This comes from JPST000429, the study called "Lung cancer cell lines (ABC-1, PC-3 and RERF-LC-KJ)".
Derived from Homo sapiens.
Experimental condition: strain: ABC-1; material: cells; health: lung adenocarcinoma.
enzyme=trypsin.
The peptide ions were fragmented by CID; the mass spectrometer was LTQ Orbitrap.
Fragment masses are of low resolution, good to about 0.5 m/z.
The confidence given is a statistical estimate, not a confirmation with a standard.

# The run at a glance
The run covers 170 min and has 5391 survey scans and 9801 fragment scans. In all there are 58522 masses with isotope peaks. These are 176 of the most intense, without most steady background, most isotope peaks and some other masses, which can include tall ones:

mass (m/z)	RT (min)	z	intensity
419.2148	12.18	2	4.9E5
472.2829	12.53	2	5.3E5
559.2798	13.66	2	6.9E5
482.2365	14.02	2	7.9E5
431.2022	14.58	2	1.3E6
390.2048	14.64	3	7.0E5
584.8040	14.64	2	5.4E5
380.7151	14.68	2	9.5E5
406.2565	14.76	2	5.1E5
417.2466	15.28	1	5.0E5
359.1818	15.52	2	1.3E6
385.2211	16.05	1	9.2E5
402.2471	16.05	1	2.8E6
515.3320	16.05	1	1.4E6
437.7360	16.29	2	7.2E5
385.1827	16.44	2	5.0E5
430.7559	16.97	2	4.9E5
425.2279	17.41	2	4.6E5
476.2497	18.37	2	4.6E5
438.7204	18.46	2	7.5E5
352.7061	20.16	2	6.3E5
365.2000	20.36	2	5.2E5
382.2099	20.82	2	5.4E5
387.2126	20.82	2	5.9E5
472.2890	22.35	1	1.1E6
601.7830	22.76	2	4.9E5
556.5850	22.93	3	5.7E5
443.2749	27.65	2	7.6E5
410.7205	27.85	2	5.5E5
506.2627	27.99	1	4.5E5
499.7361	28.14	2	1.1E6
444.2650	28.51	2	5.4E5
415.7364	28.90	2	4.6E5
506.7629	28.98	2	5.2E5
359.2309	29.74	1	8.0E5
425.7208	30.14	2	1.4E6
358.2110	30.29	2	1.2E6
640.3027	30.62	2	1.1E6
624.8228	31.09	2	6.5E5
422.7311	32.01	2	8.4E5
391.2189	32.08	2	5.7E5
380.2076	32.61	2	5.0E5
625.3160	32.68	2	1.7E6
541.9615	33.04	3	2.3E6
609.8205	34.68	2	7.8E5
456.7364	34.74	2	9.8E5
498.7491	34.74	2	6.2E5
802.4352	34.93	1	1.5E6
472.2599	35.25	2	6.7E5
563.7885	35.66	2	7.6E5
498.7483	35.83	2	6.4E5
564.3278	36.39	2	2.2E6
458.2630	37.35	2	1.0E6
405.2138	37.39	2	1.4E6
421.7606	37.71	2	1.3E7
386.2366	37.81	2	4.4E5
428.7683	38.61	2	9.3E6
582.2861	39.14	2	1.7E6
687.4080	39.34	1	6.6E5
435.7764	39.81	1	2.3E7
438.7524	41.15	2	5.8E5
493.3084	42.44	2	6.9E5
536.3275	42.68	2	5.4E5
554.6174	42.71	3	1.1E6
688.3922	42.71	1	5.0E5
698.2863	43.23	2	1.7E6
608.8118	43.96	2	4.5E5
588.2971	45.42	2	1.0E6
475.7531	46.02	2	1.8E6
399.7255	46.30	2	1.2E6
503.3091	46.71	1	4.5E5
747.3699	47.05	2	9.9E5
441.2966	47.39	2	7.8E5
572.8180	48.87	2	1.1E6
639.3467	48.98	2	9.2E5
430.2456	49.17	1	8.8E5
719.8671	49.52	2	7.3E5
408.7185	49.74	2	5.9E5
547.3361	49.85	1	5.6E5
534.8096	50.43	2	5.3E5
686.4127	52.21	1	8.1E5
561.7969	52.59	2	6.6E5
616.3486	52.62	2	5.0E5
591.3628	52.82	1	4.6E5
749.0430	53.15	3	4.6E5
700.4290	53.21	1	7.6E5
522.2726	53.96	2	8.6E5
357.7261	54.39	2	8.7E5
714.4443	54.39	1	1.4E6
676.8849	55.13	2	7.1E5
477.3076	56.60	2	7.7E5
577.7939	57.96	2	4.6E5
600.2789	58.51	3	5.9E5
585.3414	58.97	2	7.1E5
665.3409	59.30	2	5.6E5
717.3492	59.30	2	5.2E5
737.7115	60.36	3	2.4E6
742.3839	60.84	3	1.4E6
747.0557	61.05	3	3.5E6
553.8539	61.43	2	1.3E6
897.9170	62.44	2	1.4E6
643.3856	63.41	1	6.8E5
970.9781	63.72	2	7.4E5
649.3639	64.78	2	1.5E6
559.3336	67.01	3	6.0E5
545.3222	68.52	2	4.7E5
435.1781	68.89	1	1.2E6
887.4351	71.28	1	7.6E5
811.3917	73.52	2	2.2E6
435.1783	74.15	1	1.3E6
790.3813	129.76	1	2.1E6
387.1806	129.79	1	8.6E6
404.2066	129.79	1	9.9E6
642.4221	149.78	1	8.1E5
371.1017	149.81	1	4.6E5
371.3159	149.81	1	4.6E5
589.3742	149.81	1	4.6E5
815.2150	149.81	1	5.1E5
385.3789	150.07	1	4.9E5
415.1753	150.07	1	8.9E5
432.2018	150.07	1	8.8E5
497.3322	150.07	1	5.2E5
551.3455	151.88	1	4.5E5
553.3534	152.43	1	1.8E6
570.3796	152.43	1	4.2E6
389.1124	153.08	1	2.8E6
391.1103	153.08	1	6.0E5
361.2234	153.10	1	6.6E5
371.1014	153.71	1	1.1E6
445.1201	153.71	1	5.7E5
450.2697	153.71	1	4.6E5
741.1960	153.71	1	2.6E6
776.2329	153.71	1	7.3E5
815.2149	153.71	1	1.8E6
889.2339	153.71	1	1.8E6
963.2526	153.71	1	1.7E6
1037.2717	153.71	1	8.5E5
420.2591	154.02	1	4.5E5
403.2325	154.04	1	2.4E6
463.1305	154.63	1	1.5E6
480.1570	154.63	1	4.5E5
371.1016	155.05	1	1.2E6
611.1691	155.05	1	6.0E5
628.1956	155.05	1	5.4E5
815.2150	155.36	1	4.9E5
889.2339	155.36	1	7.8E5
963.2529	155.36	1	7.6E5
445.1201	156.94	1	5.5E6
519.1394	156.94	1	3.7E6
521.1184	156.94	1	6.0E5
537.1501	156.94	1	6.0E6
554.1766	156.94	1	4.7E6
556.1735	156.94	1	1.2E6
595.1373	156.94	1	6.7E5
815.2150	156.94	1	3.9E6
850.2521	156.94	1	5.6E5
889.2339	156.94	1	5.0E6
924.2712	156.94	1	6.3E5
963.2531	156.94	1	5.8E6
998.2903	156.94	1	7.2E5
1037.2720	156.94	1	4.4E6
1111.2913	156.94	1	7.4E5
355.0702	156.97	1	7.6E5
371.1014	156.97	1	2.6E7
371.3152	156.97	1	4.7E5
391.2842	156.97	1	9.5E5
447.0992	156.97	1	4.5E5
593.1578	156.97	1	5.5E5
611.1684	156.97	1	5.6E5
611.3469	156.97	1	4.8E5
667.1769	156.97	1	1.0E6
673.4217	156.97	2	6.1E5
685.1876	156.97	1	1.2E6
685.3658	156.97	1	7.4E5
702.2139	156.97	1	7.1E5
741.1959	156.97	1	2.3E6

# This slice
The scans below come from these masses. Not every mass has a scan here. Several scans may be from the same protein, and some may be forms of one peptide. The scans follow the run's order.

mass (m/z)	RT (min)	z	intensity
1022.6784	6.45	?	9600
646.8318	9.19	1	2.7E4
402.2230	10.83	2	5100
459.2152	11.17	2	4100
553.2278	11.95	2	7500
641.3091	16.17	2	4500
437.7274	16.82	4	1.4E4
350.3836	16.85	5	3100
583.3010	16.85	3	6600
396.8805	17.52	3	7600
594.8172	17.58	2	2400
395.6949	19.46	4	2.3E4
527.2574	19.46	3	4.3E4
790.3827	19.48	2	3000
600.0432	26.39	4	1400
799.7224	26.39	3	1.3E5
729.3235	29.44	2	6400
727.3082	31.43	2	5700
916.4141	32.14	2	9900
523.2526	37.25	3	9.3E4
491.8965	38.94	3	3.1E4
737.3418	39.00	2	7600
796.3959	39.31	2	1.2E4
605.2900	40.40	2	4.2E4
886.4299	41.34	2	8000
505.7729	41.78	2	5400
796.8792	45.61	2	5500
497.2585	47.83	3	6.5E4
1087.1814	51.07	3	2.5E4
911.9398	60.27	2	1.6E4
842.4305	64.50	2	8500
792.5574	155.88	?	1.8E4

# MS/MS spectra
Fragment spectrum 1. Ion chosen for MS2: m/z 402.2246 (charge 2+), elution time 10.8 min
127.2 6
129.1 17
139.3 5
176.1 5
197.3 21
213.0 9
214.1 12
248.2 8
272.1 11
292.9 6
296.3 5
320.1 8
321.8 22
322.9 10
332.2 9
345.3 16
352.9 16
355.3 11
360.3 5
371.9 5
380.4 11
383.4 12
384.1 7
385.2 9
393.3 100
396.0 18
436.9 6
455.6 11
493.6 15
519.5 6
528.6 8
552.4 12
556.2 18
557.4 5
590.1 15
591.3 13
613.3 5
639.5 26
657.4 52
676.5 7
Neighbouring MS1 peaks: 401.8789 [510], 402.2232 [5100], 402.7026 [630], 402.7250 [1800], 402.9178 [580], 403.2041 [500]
Putative peptide: GRPSGTTK
ID confidence: 0.98
Protein: UPF0461 protein C5orf24 (C5orf24, Q7Z6I8)
Fragment annotation:
y1-H2O 129.1
b2-NH3 197.3
b2 214.1
y2 248.2
y3-NH3 332.2
precursor-H2O 2+ 393.3
b6 556.2
y6 590.1
b7-H2O 639.5
b7 657.4

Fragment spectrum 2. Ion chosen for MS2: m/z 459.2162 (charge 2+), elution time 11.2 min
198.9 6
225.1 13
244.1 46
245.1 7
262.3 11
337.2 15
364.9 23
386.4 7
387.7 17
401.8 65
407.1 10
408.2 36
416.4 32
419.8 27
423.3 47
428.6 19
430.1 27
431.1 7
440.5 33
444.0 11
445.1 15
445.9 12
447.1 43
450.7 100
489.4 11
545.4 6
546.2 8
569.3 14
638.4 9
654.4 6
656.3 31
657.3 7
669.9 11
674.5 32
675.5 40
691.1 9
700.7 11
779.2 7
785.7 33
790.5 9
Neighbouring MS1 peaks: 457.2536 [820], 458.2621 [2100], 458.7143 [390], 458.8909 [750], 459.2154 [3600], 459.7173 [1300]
Putative peptide: DKEDGEPK
ID confidence: 0.99
Protein: Coiled-coil domain-containing protein 12 (CCDC12, Q8WUD4)
Fragment annotation:
y2 or b2 244.1
b7 2+ 386.4
y7 2+ 401.8
y4 430.1
y4 isotope 431.1
y6 674.5

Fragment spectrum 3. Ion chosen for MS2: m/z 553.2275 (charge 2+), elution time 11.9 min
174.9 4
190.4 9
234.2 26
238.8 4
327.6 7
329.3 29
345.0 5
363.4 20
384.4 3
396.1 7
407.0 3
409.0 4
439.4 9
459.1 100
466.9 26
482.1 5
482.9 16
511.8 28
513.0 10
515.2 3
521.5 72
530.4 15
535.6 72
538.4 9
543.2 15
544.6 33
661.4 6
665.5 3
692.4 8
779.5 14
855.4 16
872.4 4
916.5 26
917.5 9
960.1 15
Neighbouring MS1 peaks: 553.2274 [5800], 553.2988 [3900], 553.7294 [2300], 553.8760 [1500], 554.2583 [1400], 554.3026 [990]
Putative peptide: [+42.0106]-M[+15.9949]HSEAEESK
ID confidence: 0.99
Protein: Tumor necrosis factor alpha-induced protein 8 (TNFAIP8, O95379)
Fragment annotation:
b1 190.4
y2 234.2
y3 363.4
b3-H2O 396.1
y8 2+ 459.1
a4 515.2
b4 543.2
precursor-H2O 2+ 544.6
y6 692.4
y7 779.5
b7 872.4
y8 916.5
y8 isotope 917.5

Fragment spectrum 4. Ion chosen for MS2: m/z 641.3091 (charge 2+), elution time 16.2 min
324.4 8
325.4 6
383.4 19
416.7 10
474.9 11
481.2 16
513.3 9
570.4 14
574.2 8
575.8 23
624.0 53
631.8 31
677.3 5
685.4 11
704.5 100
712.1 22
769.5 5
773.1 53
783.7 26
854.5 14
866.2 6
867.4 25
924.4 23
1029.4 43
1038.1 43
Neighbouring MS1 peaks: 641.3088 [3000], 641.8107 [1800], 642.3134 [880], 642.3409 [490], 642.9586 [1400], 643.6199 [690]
Putative peptide: PDQSAAAAGPGDPK
ID confidence: 0.99
Protein: Telomerase RNA component interacting RNase (TRIR, Q9BQ61)
Fragment annotation:
b3-NH3 324.4
y9-H2O 2+ 383.4
b5-H2O 481.2
y5 513.3
y6 or b6 570.4
y8 or b8 712.1
b9 769.5
y9 783.7
y10 854.5
y11-NH3 924.4

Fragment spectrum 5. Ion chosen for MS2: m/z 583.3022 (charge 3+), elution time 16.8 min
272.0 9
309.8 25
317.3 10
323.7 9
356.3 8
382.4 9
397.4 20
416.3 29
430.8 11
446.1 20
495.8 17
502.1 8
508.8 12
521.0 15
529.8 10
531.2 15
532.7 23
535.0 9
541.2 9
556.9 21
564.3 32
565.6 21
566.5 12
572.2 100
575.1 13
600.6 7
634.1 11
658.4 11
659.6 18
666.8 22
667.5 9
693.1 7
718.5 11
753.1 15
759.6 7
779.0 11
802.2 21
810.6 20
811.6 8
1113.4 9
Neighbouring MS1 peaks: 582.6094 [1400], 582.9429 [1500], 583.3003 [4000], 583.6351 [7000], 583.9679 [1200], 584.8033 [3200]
Putative peptide: KNHTHQQDIDDLKR
ID confidence: 0.99
Protein: Protein max (MAX, P61244)
Fragment annotation:
b5 2+ 309.8
y5 2+ 323.7
y3 416.3
y8 2+ 502.1
y4 531.2
y9-H2O 2+ 556.9
y10 2+ 634.1
b11 2+ 666.8
y6 759.6
y13 2+ 810.6

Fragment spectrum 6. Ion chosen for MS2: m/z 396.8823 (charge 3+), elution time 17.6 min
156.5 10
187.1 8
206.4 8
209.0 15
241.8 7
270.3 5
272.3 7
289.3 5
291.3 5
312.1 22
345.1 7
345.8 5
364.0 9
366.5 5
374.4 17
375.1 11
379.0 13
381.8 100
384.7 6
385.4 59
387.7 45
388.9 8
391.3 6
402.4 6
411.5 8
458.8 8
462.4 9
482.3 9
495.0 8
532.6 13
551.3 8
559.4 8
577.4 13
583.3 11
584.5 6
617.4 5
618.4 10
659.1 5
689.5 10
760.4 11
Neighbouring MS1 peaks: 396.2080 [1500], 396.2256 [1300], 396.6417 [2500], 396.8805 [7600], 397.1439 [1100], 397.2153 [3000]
Putative peptide: EANAHLAAVHR
ID confidence: 0.95
Protein: Vimentin-type intermediate filament-associated coiled-coil protein (VMAC, Q2NL98)
Fragment annotation:
y3 2+ 206.4
y4 2+ 241.8
y2 312.1
y7 2+ 402.4
y4 482.3
y9 2+ 495.0
b6-H2O 618.4
b8-H2O 760.4

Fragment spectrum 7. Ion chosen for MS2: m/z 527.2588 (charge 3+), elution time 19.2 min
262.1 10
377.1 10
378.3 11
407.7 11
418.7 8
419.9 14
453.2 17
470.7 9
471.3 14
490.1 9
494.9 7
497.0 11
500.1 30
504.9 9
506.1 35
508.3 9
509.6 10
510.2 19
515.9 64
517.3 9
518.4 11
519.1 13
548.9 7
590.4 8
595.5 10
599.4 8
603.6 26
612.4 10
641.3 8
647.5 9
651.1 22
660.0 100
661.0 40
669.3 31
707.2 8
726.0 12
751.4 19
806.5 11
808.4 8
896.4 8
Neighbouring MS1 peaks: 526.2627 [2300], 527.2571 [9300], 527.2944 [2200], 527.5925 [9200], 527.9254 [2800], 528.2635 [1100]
Putative peptide: NM[+15.9949]IHETNEHTLPK
ID confidence: 0.98
Protein: Biogenesis of lysosome-related organelles complex 1 subunit 5 (BLOC1S5, Q8TDH9)
Fragment annotation:
b2 262.1
y7 2+ or b7-H2O 2+ 419.9
y8 2+ 470.7
y5 595.5
y10 2+ or b10-H2O 2+ 603.6
b10 2+ 612.4
b5 641.3
y11 2+ 660.0

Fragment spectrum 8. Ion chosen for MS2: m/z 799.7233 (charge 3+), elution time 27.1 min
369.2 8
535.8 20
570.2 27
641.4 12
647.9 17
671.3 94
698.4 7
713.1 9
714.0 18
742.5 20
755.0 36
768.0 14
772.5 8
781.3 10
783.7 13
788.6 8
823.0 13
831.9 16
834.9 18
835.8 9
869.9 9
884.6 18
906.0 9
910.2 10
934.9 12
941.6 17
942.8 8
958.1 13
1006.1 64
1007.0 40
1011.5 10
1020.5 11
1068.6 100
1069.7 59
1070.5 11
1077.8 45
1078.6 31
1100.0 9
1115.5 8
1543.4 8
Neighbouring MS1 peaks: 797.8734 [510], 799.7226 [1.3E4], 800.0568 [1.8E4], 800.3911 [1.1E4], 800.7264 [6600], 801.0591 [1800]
Putative peptide: QEEPPPGPQRPDQSAAAAGPGDPK
ID confidence: 0.90
Protein: Telomerase RNA component interacting RNase (TRIR, Q9BQ61)
Fragment annotation:
b3-H2O 369.2
y6 570.2
y7 or y14 2+ 641.4
y21 3+ 671.3
b14 2+ 772.5
y16 2+ or y9 783.7
y17-H2O 2+ 823.0
y17 2+ 831.9
y11 941.6
y11 isotope 942.8
y21 2+ 1006.1
b22-H2O 2+ 1068.6
b22 2+ 1077.8

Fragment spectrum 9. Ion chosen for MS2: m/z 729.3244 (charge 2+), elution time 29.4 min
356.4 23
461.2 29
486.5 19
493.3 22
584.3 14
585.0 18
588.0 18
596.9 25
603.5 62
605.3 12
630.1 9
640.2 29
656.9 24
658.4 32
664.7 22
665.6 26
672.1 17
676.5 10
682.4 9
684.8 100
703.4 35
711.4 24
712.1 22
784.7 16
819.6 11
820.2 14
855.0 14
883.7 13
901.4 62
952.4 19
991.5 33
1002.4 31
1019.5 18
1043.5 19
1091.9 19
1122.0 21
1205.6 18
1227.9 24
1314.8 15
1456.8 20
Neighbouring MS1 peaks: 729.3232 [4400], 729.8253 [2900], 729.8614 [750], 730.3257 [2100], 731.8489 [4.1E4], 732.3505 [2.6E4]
Putative peptide: GVGSNAATSQM[+15.9949]AGGYA
ID confidence: 0.90
Protein: Plasmolipin (PLLP, Q9Y342)
Fragment annotation:
b8 658.4
y9 901.4
b11-H2O 1002.4
y11 1043.5
b14 1205.6

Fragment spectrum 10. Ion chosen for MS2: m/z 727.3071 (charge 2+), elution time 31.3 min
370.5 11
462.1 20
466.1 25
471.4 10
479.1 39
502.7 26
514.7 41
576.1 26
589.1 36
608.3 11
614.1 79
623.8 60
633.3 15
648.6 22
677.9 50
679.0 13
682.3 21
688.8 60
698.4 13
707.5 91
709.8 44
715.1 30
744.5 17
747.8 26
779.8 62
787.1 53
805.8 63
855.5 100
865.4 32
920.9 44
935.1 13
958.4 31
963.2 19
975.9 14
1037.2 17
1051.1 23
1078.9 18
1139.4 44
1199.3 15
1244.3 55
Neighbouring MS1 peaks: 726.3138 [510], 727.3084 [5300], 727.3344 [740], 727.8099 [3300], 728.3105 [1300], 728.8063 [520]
Putative peptide: [+42.0106]-M[+15.9949]DC[+71.0371]EVNNGSSLR
ID confidence: 0.90
Protein: BH3-interacting domain death agonist (BID, P55957)
Fragment annotation:
b4 608.3
y11 2+ or y6 633.3
b5 707.5
y9 975.9

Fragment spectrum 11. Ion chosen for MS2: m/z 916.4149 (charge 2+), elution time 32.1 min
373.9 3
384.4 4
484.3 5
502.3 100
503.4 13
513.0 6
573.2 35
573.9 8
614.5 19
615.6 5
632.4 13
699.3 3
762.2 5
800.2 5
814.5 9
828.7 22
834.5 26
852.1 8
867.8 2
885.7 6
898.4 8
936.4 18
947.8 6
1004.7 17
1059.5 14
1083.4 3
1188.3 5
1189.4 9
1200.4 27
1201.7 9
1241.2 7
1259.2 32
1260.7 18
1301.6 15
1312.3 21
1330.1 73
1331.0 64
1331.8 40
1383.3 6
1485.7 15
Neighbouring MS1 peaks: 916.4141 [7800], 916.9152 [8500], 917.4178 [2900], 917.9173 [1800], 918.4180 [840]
Putative peptide: [+42.0106]-SGGGTETPVGC[+71.0371]EAAPGGGSK
ID confidence: 0.90
Protein: Biogenesis of lysosome-related organelles complex 1 subunit 5 (BLOC1S5, Q8TDH9)
Fragment annotation:
b5-H2O 384.4
y6-H2O 484.3
y6 502.3
y6 isotope 503.4
y7 573.2
b7-H2O 614.5
b7-H2O isotope 615.6
b7 632.4
y18-H2O 2+ 814.5
b9 828.7
y19 2+ 852.1
y11 1004.7
b11 1059.5
y13 1200.4
y14 1301.6

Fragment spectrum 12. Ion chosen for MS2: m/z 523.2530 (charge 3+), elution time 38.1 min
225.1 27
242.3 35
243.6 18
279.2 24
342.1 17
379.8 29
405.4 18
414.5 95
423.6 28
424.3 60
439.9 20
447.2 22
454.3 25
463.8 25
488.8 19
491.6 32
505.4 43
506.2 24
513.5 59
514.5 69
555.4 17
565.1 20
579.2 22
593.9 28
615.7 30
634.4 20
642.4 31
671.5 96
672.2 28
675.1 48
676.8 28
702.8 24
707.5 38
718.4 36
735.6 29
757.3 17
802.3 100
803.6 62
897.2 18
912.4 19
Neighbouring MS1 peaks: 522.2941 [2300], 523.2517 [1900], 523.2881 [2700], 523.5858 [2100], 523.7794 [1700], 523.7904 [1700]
Putative peptide: [-17.0265]-QLM[+15.9949]WLSSHQEGPR
ID confidence: 0.55
Competing matches: none of these (confidence 0.45)
Protein: Exonuclease mut-7 homolog (EXD3, Q8N9H8), if the peptide is right
Fragment annotation:
b2 225.1
b6 2+ 379.8
b7 2+ 423.6
b8 2+ 491.6
y9 2+ 506.2
y11 2+ 672.2
y8 897.2

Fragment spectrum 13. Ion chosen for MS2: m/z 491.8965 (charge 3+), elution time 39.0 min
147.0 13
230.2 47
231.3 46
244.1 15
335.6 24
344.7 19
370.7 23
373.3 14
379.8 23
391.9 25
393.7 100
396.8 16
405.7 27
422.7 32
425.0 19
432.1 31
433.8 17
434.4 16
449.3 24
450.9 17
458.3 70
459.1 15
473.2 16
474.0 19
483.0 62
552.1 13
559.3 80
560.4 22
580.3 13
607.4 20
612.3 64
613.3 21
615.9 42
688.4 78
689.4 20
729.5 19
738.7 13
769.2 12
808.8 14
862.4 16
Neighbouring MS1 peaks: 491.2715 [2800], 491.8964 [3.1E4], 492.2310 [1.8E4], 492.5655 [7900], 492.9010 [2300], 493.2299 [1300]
Putative peptide: DHVFLC[+71.0371]EGEEPK
ID confidence: 0.90
Protein: Jupiter microtubule associated homolog 2 (JPT2, Q9H910)
Fragment annotation:
y1 147.0
y2 244.1
y6 2+ 344.7
y3 373.3
b6 2+ 393.7
y7 2+ 432.1
b7-H2O 2+ 449.3
b7 2+ 458.3
y5 559.3
y5 isotope 560.4
b5 612.3
b5 isotope 613.3
b10 2+ 615.9
y6 688.4
y6 isotope 689.4
y7 862.4

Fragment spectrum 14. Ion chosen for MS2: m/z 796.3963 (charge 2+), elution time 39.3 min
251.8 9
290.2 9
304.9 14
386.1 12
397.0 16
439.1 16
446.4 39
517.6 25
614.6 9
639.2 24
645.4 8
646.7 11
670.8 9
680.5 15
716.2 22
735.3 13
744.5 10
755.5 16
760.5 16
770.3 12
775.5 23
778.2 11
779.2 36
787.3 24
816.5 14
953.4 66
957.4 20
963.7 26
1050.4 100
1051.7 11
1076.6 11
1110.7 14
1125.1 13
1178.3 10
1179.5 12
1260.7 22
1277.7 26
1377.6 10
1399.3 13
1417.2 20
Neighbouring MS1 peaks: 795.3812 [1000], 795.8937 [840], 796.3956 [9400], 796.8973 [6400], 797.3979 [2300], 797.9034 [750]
Putative peptide: QSVVQSGM[+15.9949]LEAGVDR
ID confidence: 0.99
Protein: Biorientation of chromosomes in cell division protein 1 (BOD1, Q96IK1)
Fragment annotation:
y2 290.2
y4 446.4
y5 517.6
b8-NH3 816.5
y9 963.7
y10 1050.4
y12-NH3 1260.7
y12 1277.7

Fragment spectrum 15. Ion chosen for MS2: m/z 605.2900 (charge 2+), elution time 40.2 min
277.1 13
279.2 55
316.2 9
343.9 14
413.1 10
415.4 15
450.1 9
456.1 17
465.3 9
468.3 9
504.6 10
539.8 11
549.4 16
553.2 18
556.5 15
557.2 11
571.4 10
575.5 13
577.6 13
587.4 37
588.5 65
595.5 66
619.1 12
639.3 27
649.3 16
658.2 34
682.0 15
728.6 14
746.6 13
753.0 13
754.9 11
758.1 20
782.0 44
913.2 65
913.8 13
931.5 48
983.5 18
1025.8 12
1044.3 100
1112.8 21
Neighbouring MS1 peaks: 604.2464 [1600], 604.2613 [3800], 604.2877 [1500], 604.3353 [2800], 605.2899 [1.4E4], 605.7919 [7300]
Putative peptide: IIGATDSSGELM[+15.9949]
ID confidence: 0.99
Protein: Chromobox protein homolog 3 (CBX3, Q13185) (or a close relative)
Fragment annotation:
y2 279.2
b5 456.1
y4 465.3
b6-H2O 553.2
b6 571.4
y6 639.3
b7 658.2
b10 931.5
y10 983.5

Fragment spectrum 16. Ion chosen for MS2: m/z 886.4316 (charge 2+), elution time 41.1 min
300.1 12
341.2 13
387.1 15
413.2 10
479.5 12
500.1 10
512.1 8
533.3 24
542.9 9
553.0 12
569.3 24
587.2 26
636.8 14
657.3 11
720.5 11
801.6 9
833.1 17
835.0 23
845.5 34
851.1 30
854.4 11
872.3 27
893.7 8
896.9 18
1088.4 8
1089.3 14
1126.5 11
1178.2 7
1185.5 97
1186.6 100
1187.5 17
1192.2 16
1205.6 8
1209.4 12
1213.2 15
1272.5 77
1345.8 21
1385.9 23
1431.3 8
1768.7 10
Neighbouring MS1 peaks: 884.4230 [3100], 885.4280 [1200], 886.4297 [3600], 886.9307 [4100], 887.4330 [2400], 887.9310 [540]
Putative peptide: SPSDLSPESPM[+15.9949]LSSPPK
ID confidence: 0.90
Protein: Stathmin-3 (STMN3, Q9NZ72)
Fragment annotation:
y3 341.2
b4 387.1
b5 500.1
b6-H2O 569.3
b6 587.2
y12 2+ 636.8
y8-H2O 854.4
y8 872.3
y10 1088.4
b11-H2O 1126.5
y11 1185.5
y12 1272.5
y13 1385.9

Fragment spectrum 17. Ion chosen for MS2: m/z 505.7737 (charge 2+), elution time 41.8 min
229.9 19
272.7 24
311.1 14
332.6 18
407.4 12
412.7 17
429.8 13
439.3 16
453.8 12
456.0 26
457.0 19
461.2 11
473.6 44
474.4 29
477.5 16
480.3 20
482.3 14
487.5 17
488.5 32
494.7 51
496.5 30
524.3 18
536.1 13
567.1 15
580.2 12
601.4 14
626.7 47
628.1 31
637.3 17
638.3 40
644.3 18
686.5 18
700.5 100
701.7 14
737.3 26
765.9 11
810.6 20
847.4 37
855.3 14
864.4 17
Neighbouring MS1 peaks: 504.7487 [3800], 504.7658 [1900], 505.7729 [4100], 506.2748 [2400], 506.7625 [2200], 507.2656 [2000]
Putative peptide: YM[+15.9949]VNLQVK
ID confidence: 0.99
Protein: Rho-related GTP-binding protein RhoD (RHOD, O00212)
Fragment annotation:
b2 311.1
y4 487.5
b4 524.3
y5 601.4
b5 637.3
y6 700.5
y6 isotope 701.7
y7 847.4
b7 864.4

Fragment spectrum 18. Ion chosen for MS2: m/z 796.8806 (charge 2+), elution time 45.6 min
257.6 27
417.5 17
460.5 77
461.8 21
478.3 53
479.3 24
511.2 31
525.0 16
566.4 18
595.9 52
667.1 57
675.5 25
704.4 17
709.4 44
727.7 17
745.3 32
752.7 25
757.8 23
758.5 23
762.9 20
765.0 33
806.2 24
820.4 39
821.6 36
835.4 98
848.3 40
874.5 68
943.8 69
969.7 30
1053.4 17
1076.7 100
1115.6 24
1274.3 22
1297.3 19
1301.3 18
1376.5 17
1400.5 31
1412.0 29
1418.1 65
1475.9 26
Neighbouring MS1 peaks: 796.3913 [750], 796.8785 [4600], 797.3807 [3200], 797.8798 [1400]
Putative peptide: LM[+15.9949]QQLQDLEEC[+71.0371]R
ID confidence: 0.90
Protein: Protein LZIC (LZIC, Q8WZA0)
Fragment annotation:
y3 478.3
y10 2+ 667.1
b6 758.5
y6 835.4
b8-NH3 969.7
y8 1076.7
b9 1115.6

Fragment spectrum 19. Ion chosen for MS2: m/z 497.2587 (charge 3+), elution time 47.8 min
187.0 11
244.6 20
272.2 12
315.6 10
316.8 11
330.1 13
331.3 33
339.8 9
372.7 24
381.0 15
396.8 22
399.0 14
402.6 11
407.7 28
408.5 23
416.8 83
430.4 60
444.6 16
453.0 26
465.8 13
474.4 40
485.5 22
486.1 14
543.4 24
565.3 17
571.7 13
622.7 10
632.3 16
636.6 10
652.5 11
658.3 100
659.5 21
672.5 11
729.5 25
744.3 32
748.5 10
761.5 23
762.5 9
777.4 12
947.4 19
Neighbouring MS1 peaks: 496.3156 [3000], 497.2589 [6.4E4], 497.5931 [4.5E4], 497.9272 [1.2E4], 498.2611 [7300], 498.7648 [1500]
Putative peptide: WKDSDEADLVLAK
ID confidence: 0.99
Protein: Chromobox protein homolog 3 (CBX3, Q13185)
Fragment annotation:
b5 2+ 316.8
y6 2+ 330.1
y3 331.3
b7-H2O 2+ 407.7
b7 2+ 416.8
y4 430.4
b8 2+ 474.4
y5 543.4
b5 632.3
y12 2+ 652.5
y6 658.3
y6 isotope 659.5
b12 2+ 672.5
y7 729.5
b6 761.5
b6 isotope 762.5
b8 947.4

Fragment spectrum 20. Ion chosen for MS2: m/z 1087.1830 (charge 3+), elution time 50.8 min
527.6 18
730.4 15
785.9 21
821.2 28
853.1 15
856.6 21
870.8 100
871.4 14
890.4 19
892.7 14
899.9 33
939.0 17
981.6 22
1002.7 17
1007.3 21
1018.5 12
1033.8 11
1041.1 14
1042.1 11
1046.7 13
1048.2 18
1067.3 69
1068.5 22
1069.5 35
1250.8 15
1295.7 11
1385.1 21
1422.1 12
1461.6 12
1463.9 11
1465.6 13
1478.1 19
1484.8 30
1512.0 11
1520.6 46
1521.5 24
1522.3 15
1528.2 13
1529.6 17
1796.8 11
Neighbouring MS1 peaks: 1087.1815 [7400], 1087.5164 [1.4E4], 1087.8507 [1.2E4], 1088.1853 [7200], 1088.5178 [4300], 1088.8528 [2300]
Putative peptide: KYTELPHGAISEDQAVGPADIPC[+71.0371]DSTGQTST
ID confidence: 0.60
Competing matches: none of these (confidence 0.40)
Protein: dCTP pyrophosphatase 1 (DCTPP1, Q9H773), if the peptide is right
Fragment annotation:
b15 2+ 821.2
b16 2+ 870.8
b29 3+ 1018.5
y10 1067.3
y12 1295.7
y29 2+ 1484.8
y15 1520.6
y15 isotope 1521.5
b17 1796.8

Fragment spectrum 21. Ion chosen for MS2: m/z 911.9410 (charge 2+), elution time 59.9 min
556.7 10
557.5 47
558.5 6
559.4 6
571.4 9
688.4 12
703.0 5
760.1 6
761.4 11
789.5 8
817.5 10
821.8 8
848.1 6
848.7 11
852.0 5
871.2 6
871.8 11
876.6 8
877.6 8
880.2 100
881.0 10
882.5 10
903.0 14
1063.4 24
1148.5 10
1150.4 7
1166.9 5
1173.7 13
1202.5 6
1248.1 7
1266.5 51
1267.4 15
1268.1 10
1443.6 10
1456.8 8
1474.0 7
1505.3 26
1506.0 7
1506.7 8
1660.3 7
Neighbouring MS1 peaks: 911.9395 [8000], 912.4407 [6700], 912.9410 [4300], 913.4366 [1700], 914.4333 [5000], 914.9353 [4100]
Putative peptide: [+42.0106]-M[+15.9949]KPDETPM[+15.9949]FDPSLLK
ID confidence: 0.90
Protein: Glucosamine 6-phosphate N-acetyltransferase (GNPNAT1, Q96EK6)
Fragment annotation:
y5 557.5
y5 isotope 558.5
b6 760.1
y14 2+ 817.5
precursor-H2O 2+ 903.0
y9 1063.4
b10 1266.5
b10 isotope 1267.4

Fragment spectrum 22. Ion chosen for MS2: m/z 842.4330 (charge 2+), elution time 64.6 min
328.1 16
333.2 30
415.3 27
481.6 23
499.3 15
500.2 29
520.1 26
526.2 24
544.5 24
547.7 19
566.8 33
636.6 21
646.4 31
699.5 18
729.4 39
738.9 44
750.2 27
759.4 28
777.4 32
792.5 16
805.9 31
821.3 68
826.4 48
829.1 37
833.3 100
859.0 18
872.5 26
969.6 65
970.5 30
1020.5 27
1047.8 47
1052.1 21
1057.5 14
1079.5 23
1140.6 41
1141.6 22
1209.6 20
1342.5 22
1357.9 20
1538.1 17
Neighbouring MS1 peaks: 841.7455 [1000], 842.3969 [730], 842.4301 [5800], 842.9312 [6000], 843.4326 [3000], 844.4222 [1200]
Putative peptide: TPESEGNPLLEQLEK
ID confidence: 0.99
Protein: Jun dimerization protein 2 (JDP2, Q8WYK2)
Fragment annotation:
b3 328.1
b4 415.3
y4-H2O 499.3
b5-H2O 526.2
b5 544.5
y5 646.4
y6 759.4
precursor-H2O 2+ 833.3
y7 872.5
y8 969.6
y8 isotope 970.5
b10-H2O 1020.5
y10 1140.6
y10 isotope 1141.6

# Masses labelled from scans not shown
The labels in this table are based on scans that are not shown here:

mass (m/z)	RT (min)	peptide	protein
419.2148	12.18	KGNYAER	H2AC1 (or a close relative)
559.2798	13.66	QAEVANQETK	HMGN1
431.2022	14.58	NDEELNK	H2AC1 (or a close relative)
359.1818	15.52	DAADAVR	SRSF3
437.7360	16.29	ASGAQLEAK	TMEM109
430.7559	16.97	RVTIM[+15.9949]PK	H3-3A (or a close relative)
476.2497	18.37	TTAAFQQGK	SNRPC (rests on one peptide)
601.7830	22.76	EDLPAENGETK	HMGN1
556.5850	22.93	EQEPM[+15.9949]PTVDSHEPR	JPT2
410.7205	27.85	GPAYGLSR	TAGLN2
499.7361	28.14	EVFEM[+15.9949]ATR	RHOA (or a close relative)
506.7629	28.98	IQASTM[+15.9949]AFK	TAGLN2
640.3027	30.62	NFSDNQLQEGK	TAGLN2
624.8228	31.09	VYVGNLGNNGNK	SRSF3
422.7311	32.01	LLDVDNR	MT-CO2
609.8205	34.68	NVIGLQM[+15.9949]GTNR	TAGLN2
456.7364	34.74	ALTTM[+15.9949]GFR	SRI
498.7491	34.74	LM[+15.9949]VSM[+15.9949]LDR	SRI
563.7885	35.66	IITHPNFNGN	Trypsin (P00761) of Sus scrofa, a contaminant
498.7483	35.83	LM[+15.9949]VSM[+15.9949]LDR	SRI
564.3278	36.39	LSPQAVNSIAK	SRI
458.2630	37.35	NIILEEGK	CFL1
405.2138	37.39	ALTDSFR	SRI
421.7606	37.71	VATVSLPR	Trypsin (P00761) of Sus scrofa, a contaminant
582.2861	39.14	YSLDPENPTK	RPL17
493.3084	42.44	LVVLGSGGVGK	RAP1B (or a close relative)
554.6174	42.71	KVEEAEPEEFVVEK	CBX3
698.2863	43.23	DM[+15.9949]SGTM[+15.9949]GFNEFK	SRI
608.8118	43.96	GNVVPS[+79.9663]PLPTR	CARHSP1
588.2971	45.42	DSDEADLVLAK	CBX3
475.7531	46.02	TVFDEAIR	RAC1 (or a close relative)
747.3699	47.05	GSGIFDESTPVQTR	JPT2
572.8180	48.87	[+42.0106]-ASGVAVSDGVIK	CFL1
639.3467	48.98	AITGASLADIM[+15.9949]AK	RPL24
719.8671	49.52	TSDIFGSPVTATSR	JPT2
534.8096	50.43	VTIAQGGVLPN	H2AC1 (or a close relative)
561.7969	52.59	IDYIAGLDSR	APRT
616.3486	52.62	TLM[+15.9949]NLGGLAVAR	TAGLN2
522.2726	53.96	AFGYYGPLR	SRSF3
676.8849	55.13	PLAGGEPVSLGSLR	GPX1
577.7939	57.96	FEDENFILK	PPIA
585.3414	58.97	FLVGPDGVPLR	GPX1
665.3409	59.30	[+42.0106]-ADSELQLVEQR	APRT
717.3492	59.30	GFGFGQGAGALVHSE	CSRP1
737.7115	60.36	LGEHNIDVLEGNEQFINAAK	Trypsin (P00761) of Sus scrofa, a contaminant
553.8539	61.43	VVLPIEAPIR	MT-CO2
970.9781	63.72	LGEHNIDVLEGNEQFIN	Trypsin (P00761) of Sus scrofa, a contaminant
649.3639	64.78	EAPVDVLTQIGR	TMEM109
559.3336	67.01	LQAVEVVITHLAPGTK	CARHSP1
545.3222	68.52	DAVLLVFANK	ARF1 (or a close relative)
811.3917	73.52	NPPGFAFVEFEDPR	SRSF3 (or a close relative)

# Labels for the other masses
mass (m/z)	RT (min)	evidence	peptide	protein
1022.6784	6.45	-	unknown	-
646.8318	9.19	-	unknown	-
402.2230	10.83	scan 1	GRPSGTTK	C5orf24
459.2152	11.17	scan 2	DKEDGEPK	CCDC12
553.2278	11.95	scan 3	[+42.0106]-M[+15.9949]HSEAEESK	TNFAIP8
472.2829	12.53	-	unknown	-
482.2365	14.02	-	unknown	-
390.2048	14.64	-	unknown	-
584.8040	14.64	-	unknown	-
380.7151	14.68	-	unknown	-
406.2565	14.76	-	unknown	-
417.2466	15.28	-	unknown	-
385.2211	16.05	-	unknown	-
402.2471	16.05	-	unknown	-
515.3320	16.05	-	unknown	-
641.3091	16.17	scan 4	PDQSAAAAGPGDPK	TRIR
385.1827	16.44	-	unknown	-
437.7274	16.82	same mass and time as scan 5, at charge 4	KNHTHQQDIDDLKR	MAX
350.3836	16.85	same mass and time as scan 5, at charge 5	KNHTHQQDIDDLKR	MAX
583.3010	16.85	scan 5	KNHTHQQDIDDLKR	MAX
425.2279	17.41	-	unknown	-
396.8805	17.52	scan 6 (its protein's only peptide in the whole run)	EANAHLAAVHR	VMAC (rests on one peptide)
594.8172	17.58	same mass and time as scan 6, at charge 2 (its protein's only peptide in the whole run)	EANAHLAAVHR	VMAC (rests on one peptide)
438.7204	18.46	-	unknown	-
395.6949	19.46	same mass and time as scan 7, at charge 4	NM[+15.9949]IHETNEHTLPK	BLOC1S5
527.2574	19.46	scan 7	NM[+15.9949]IHETNEHTLPK	BLOC1S5
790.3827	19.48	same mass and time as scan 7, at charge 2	NM[+15.9949]IHETNEHTLPK	BLOC1S5
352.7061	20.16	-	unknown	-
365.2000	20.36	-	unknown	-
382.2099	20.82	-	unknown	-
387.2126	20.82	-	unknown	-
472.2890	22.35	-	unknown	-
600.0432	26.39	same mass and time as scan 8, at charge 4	QEEPPPGPQRPDQSAAAAGPGDPK	TRIR
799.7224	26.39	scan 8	QEEPPPGPQRPDQSAAAAGPGDPK	TRIR
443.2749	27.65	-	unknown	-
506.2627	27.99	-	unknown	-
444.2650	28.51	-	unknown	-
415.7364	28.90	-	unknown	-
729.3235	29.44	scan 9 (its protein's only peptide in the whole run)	GVGSNAATSQM[+15.9949]AGGYA	PLLP (rests on one peptide)
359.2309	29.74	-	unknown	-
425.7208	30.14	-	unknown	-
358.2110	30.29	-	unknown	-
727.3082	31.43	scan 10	[+42.0106]-M[+15.9949]DC[+71.0371]EVNNGSSLR	BID
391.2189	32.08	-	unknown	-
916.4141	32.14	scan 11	[+42.0106]-SGGGTETPVGC[+71.0371]EAAPGGGSK	BLOC1S5
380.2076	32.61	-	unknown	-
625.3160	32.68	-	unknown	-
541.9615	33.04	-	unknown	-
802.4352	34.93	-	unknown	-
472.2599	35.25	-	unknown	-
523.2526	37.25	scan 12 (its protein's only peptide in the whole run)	[-17.0265]-QLM[+15.9949]WLSSHQEGPR (uncertain)	EXD3, if the peptide is right (rests on one peptide)
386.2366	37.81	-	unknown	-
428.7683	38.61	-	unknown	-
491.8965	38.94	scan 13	DHVFLC[+71.0371]EGEEPK	JPT2
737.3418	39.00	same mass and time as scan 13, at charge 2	DHVFLC[+71.0371]EGEEPK	JPT2
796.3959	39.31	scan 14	QSVVQSGM[+15.9949]LEAGVDR	BOD1
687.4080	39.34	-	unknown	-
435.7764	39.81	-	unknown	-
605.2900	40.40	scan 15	IIGATDSSGELM[+15.9949]	CBX3 (or a close relative)
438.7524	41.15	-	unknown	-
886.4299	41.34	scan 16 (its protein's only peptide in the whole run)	SPSDLSPESPM[+15.9949]LSSPPK	STMN3 (rests on one peptide)
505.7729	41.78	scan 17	YM[+15.9949]VNLQVK	RHOD
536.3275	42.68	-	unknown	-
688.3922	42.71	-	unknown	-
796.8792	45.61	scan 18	LM[+15.9949]QQLQDLEEC[+71.0371]R	LZIC
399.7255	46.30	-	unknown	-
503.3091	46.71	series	probably an ethoxylated polymer, one of a series 44.026 Da apart in neutral mass	-
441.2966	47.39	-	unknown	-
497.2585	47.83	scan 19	WKDSDEADLVLAK	CBX3
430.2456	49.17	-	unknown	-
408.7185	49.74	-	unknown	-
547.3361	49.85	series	probably an ethoxylated polymer, one of a series 44.026 Da apart in neutral mass	-
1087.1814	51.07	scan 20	KYTELPHGAISEDQAVGPADIPC[+71.0371]DSTGQTST (uncertain)	DCTPP1, if the peptide is right
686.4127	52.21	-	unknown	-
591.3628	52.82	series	probably an ethoxylated polymer, one of a series 44.026 Da apart in neutral mass	-
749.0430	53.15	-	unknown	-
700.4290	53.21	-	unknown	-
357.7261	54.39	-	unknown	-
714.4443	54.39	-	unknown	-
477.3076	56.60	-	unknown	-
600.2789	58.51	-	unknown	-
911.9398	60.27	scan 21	[+42.0106]-M[+15.9949]KPDETPM[+15.9949]FDPSLLK	GNPNAT1
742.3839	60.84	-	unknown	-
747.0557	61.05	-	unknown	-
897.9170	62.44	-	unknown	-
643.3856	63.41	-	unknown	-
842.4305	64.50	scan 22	TPESEGNPLLEQLEK	JDP2
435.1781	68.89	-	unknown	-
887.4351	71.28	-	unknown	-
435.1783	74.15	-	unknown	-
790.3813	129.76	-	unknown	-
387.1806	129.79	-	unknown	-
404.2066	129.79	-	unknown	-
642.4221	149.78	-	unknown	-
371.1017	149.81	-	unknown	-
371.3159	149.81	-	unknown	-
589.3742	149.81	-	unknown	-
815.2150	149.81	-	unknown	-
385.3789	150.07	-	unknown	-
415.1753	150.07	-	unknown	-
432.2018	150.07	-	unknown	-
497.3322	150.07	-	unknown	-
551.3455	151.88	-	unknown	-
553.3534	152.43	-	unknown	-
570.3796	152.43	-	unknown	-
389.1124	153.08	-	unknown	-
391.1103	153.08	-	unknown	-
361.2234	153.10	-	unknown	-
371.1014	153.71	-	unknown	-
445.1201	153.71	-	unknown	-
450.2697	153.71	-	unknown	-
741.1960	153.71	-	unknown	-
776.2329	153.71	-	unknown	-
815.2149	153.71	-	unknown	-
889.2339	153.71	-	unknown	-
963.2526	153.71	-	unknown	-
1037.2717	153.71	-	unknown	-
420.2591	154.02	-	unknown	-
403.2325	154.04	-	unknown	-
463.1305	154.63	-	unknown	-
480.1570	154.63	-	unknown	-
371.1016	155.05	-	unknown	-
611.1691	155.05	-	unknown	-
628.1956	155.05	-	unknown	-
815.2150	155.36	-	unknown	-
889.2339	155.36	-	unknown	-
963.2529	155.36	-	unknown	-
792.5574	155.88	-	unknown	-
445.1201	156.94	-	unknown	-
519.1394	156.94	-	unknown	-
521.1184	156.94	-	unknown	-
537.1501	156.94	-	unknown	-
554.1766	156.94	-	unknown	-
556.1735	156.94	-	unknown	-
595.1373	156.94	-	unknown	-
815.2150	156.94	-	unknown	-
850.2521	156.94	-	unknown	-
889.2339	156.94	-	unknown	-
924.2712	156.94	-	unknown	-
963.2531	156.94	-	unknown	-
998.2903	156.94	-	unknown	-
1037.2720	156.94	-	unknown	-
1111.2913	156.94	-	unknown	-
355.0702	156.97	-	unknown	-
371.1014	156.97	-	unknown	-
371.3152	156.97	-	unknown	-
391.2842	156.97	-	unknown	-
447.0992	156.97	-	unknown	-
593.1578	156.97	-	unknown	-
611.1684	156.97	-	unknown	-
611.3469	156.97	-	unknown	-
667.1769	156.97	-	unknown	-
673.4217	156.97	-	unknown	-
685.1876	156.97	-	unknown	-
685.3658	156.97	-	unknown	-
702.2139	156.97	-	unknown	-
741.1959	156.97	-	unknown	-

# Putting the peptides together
- Scans 4 and 8: 2 peptides of Telomerase RNA component interacting RNase (TRIR, Q9BQ61). These scans cover residues 81-104 of its 176 residues.
- Scans 7 and 11: 2 peptides of Biogenesis of lysosome-related organelles complex 1 subunit 5 (BLOC1S5, Q8TDH9). These scans cover residues 2-21 and 81-93 of its 187 residues.
- Scans 15 and 19: 2 peptides of Chromobox protein homolog 3 (CBX3, Q13185). These scans cover residues 126-137 and 142-154 of its 183 residues. 1 of the peptides could also come from a close relative.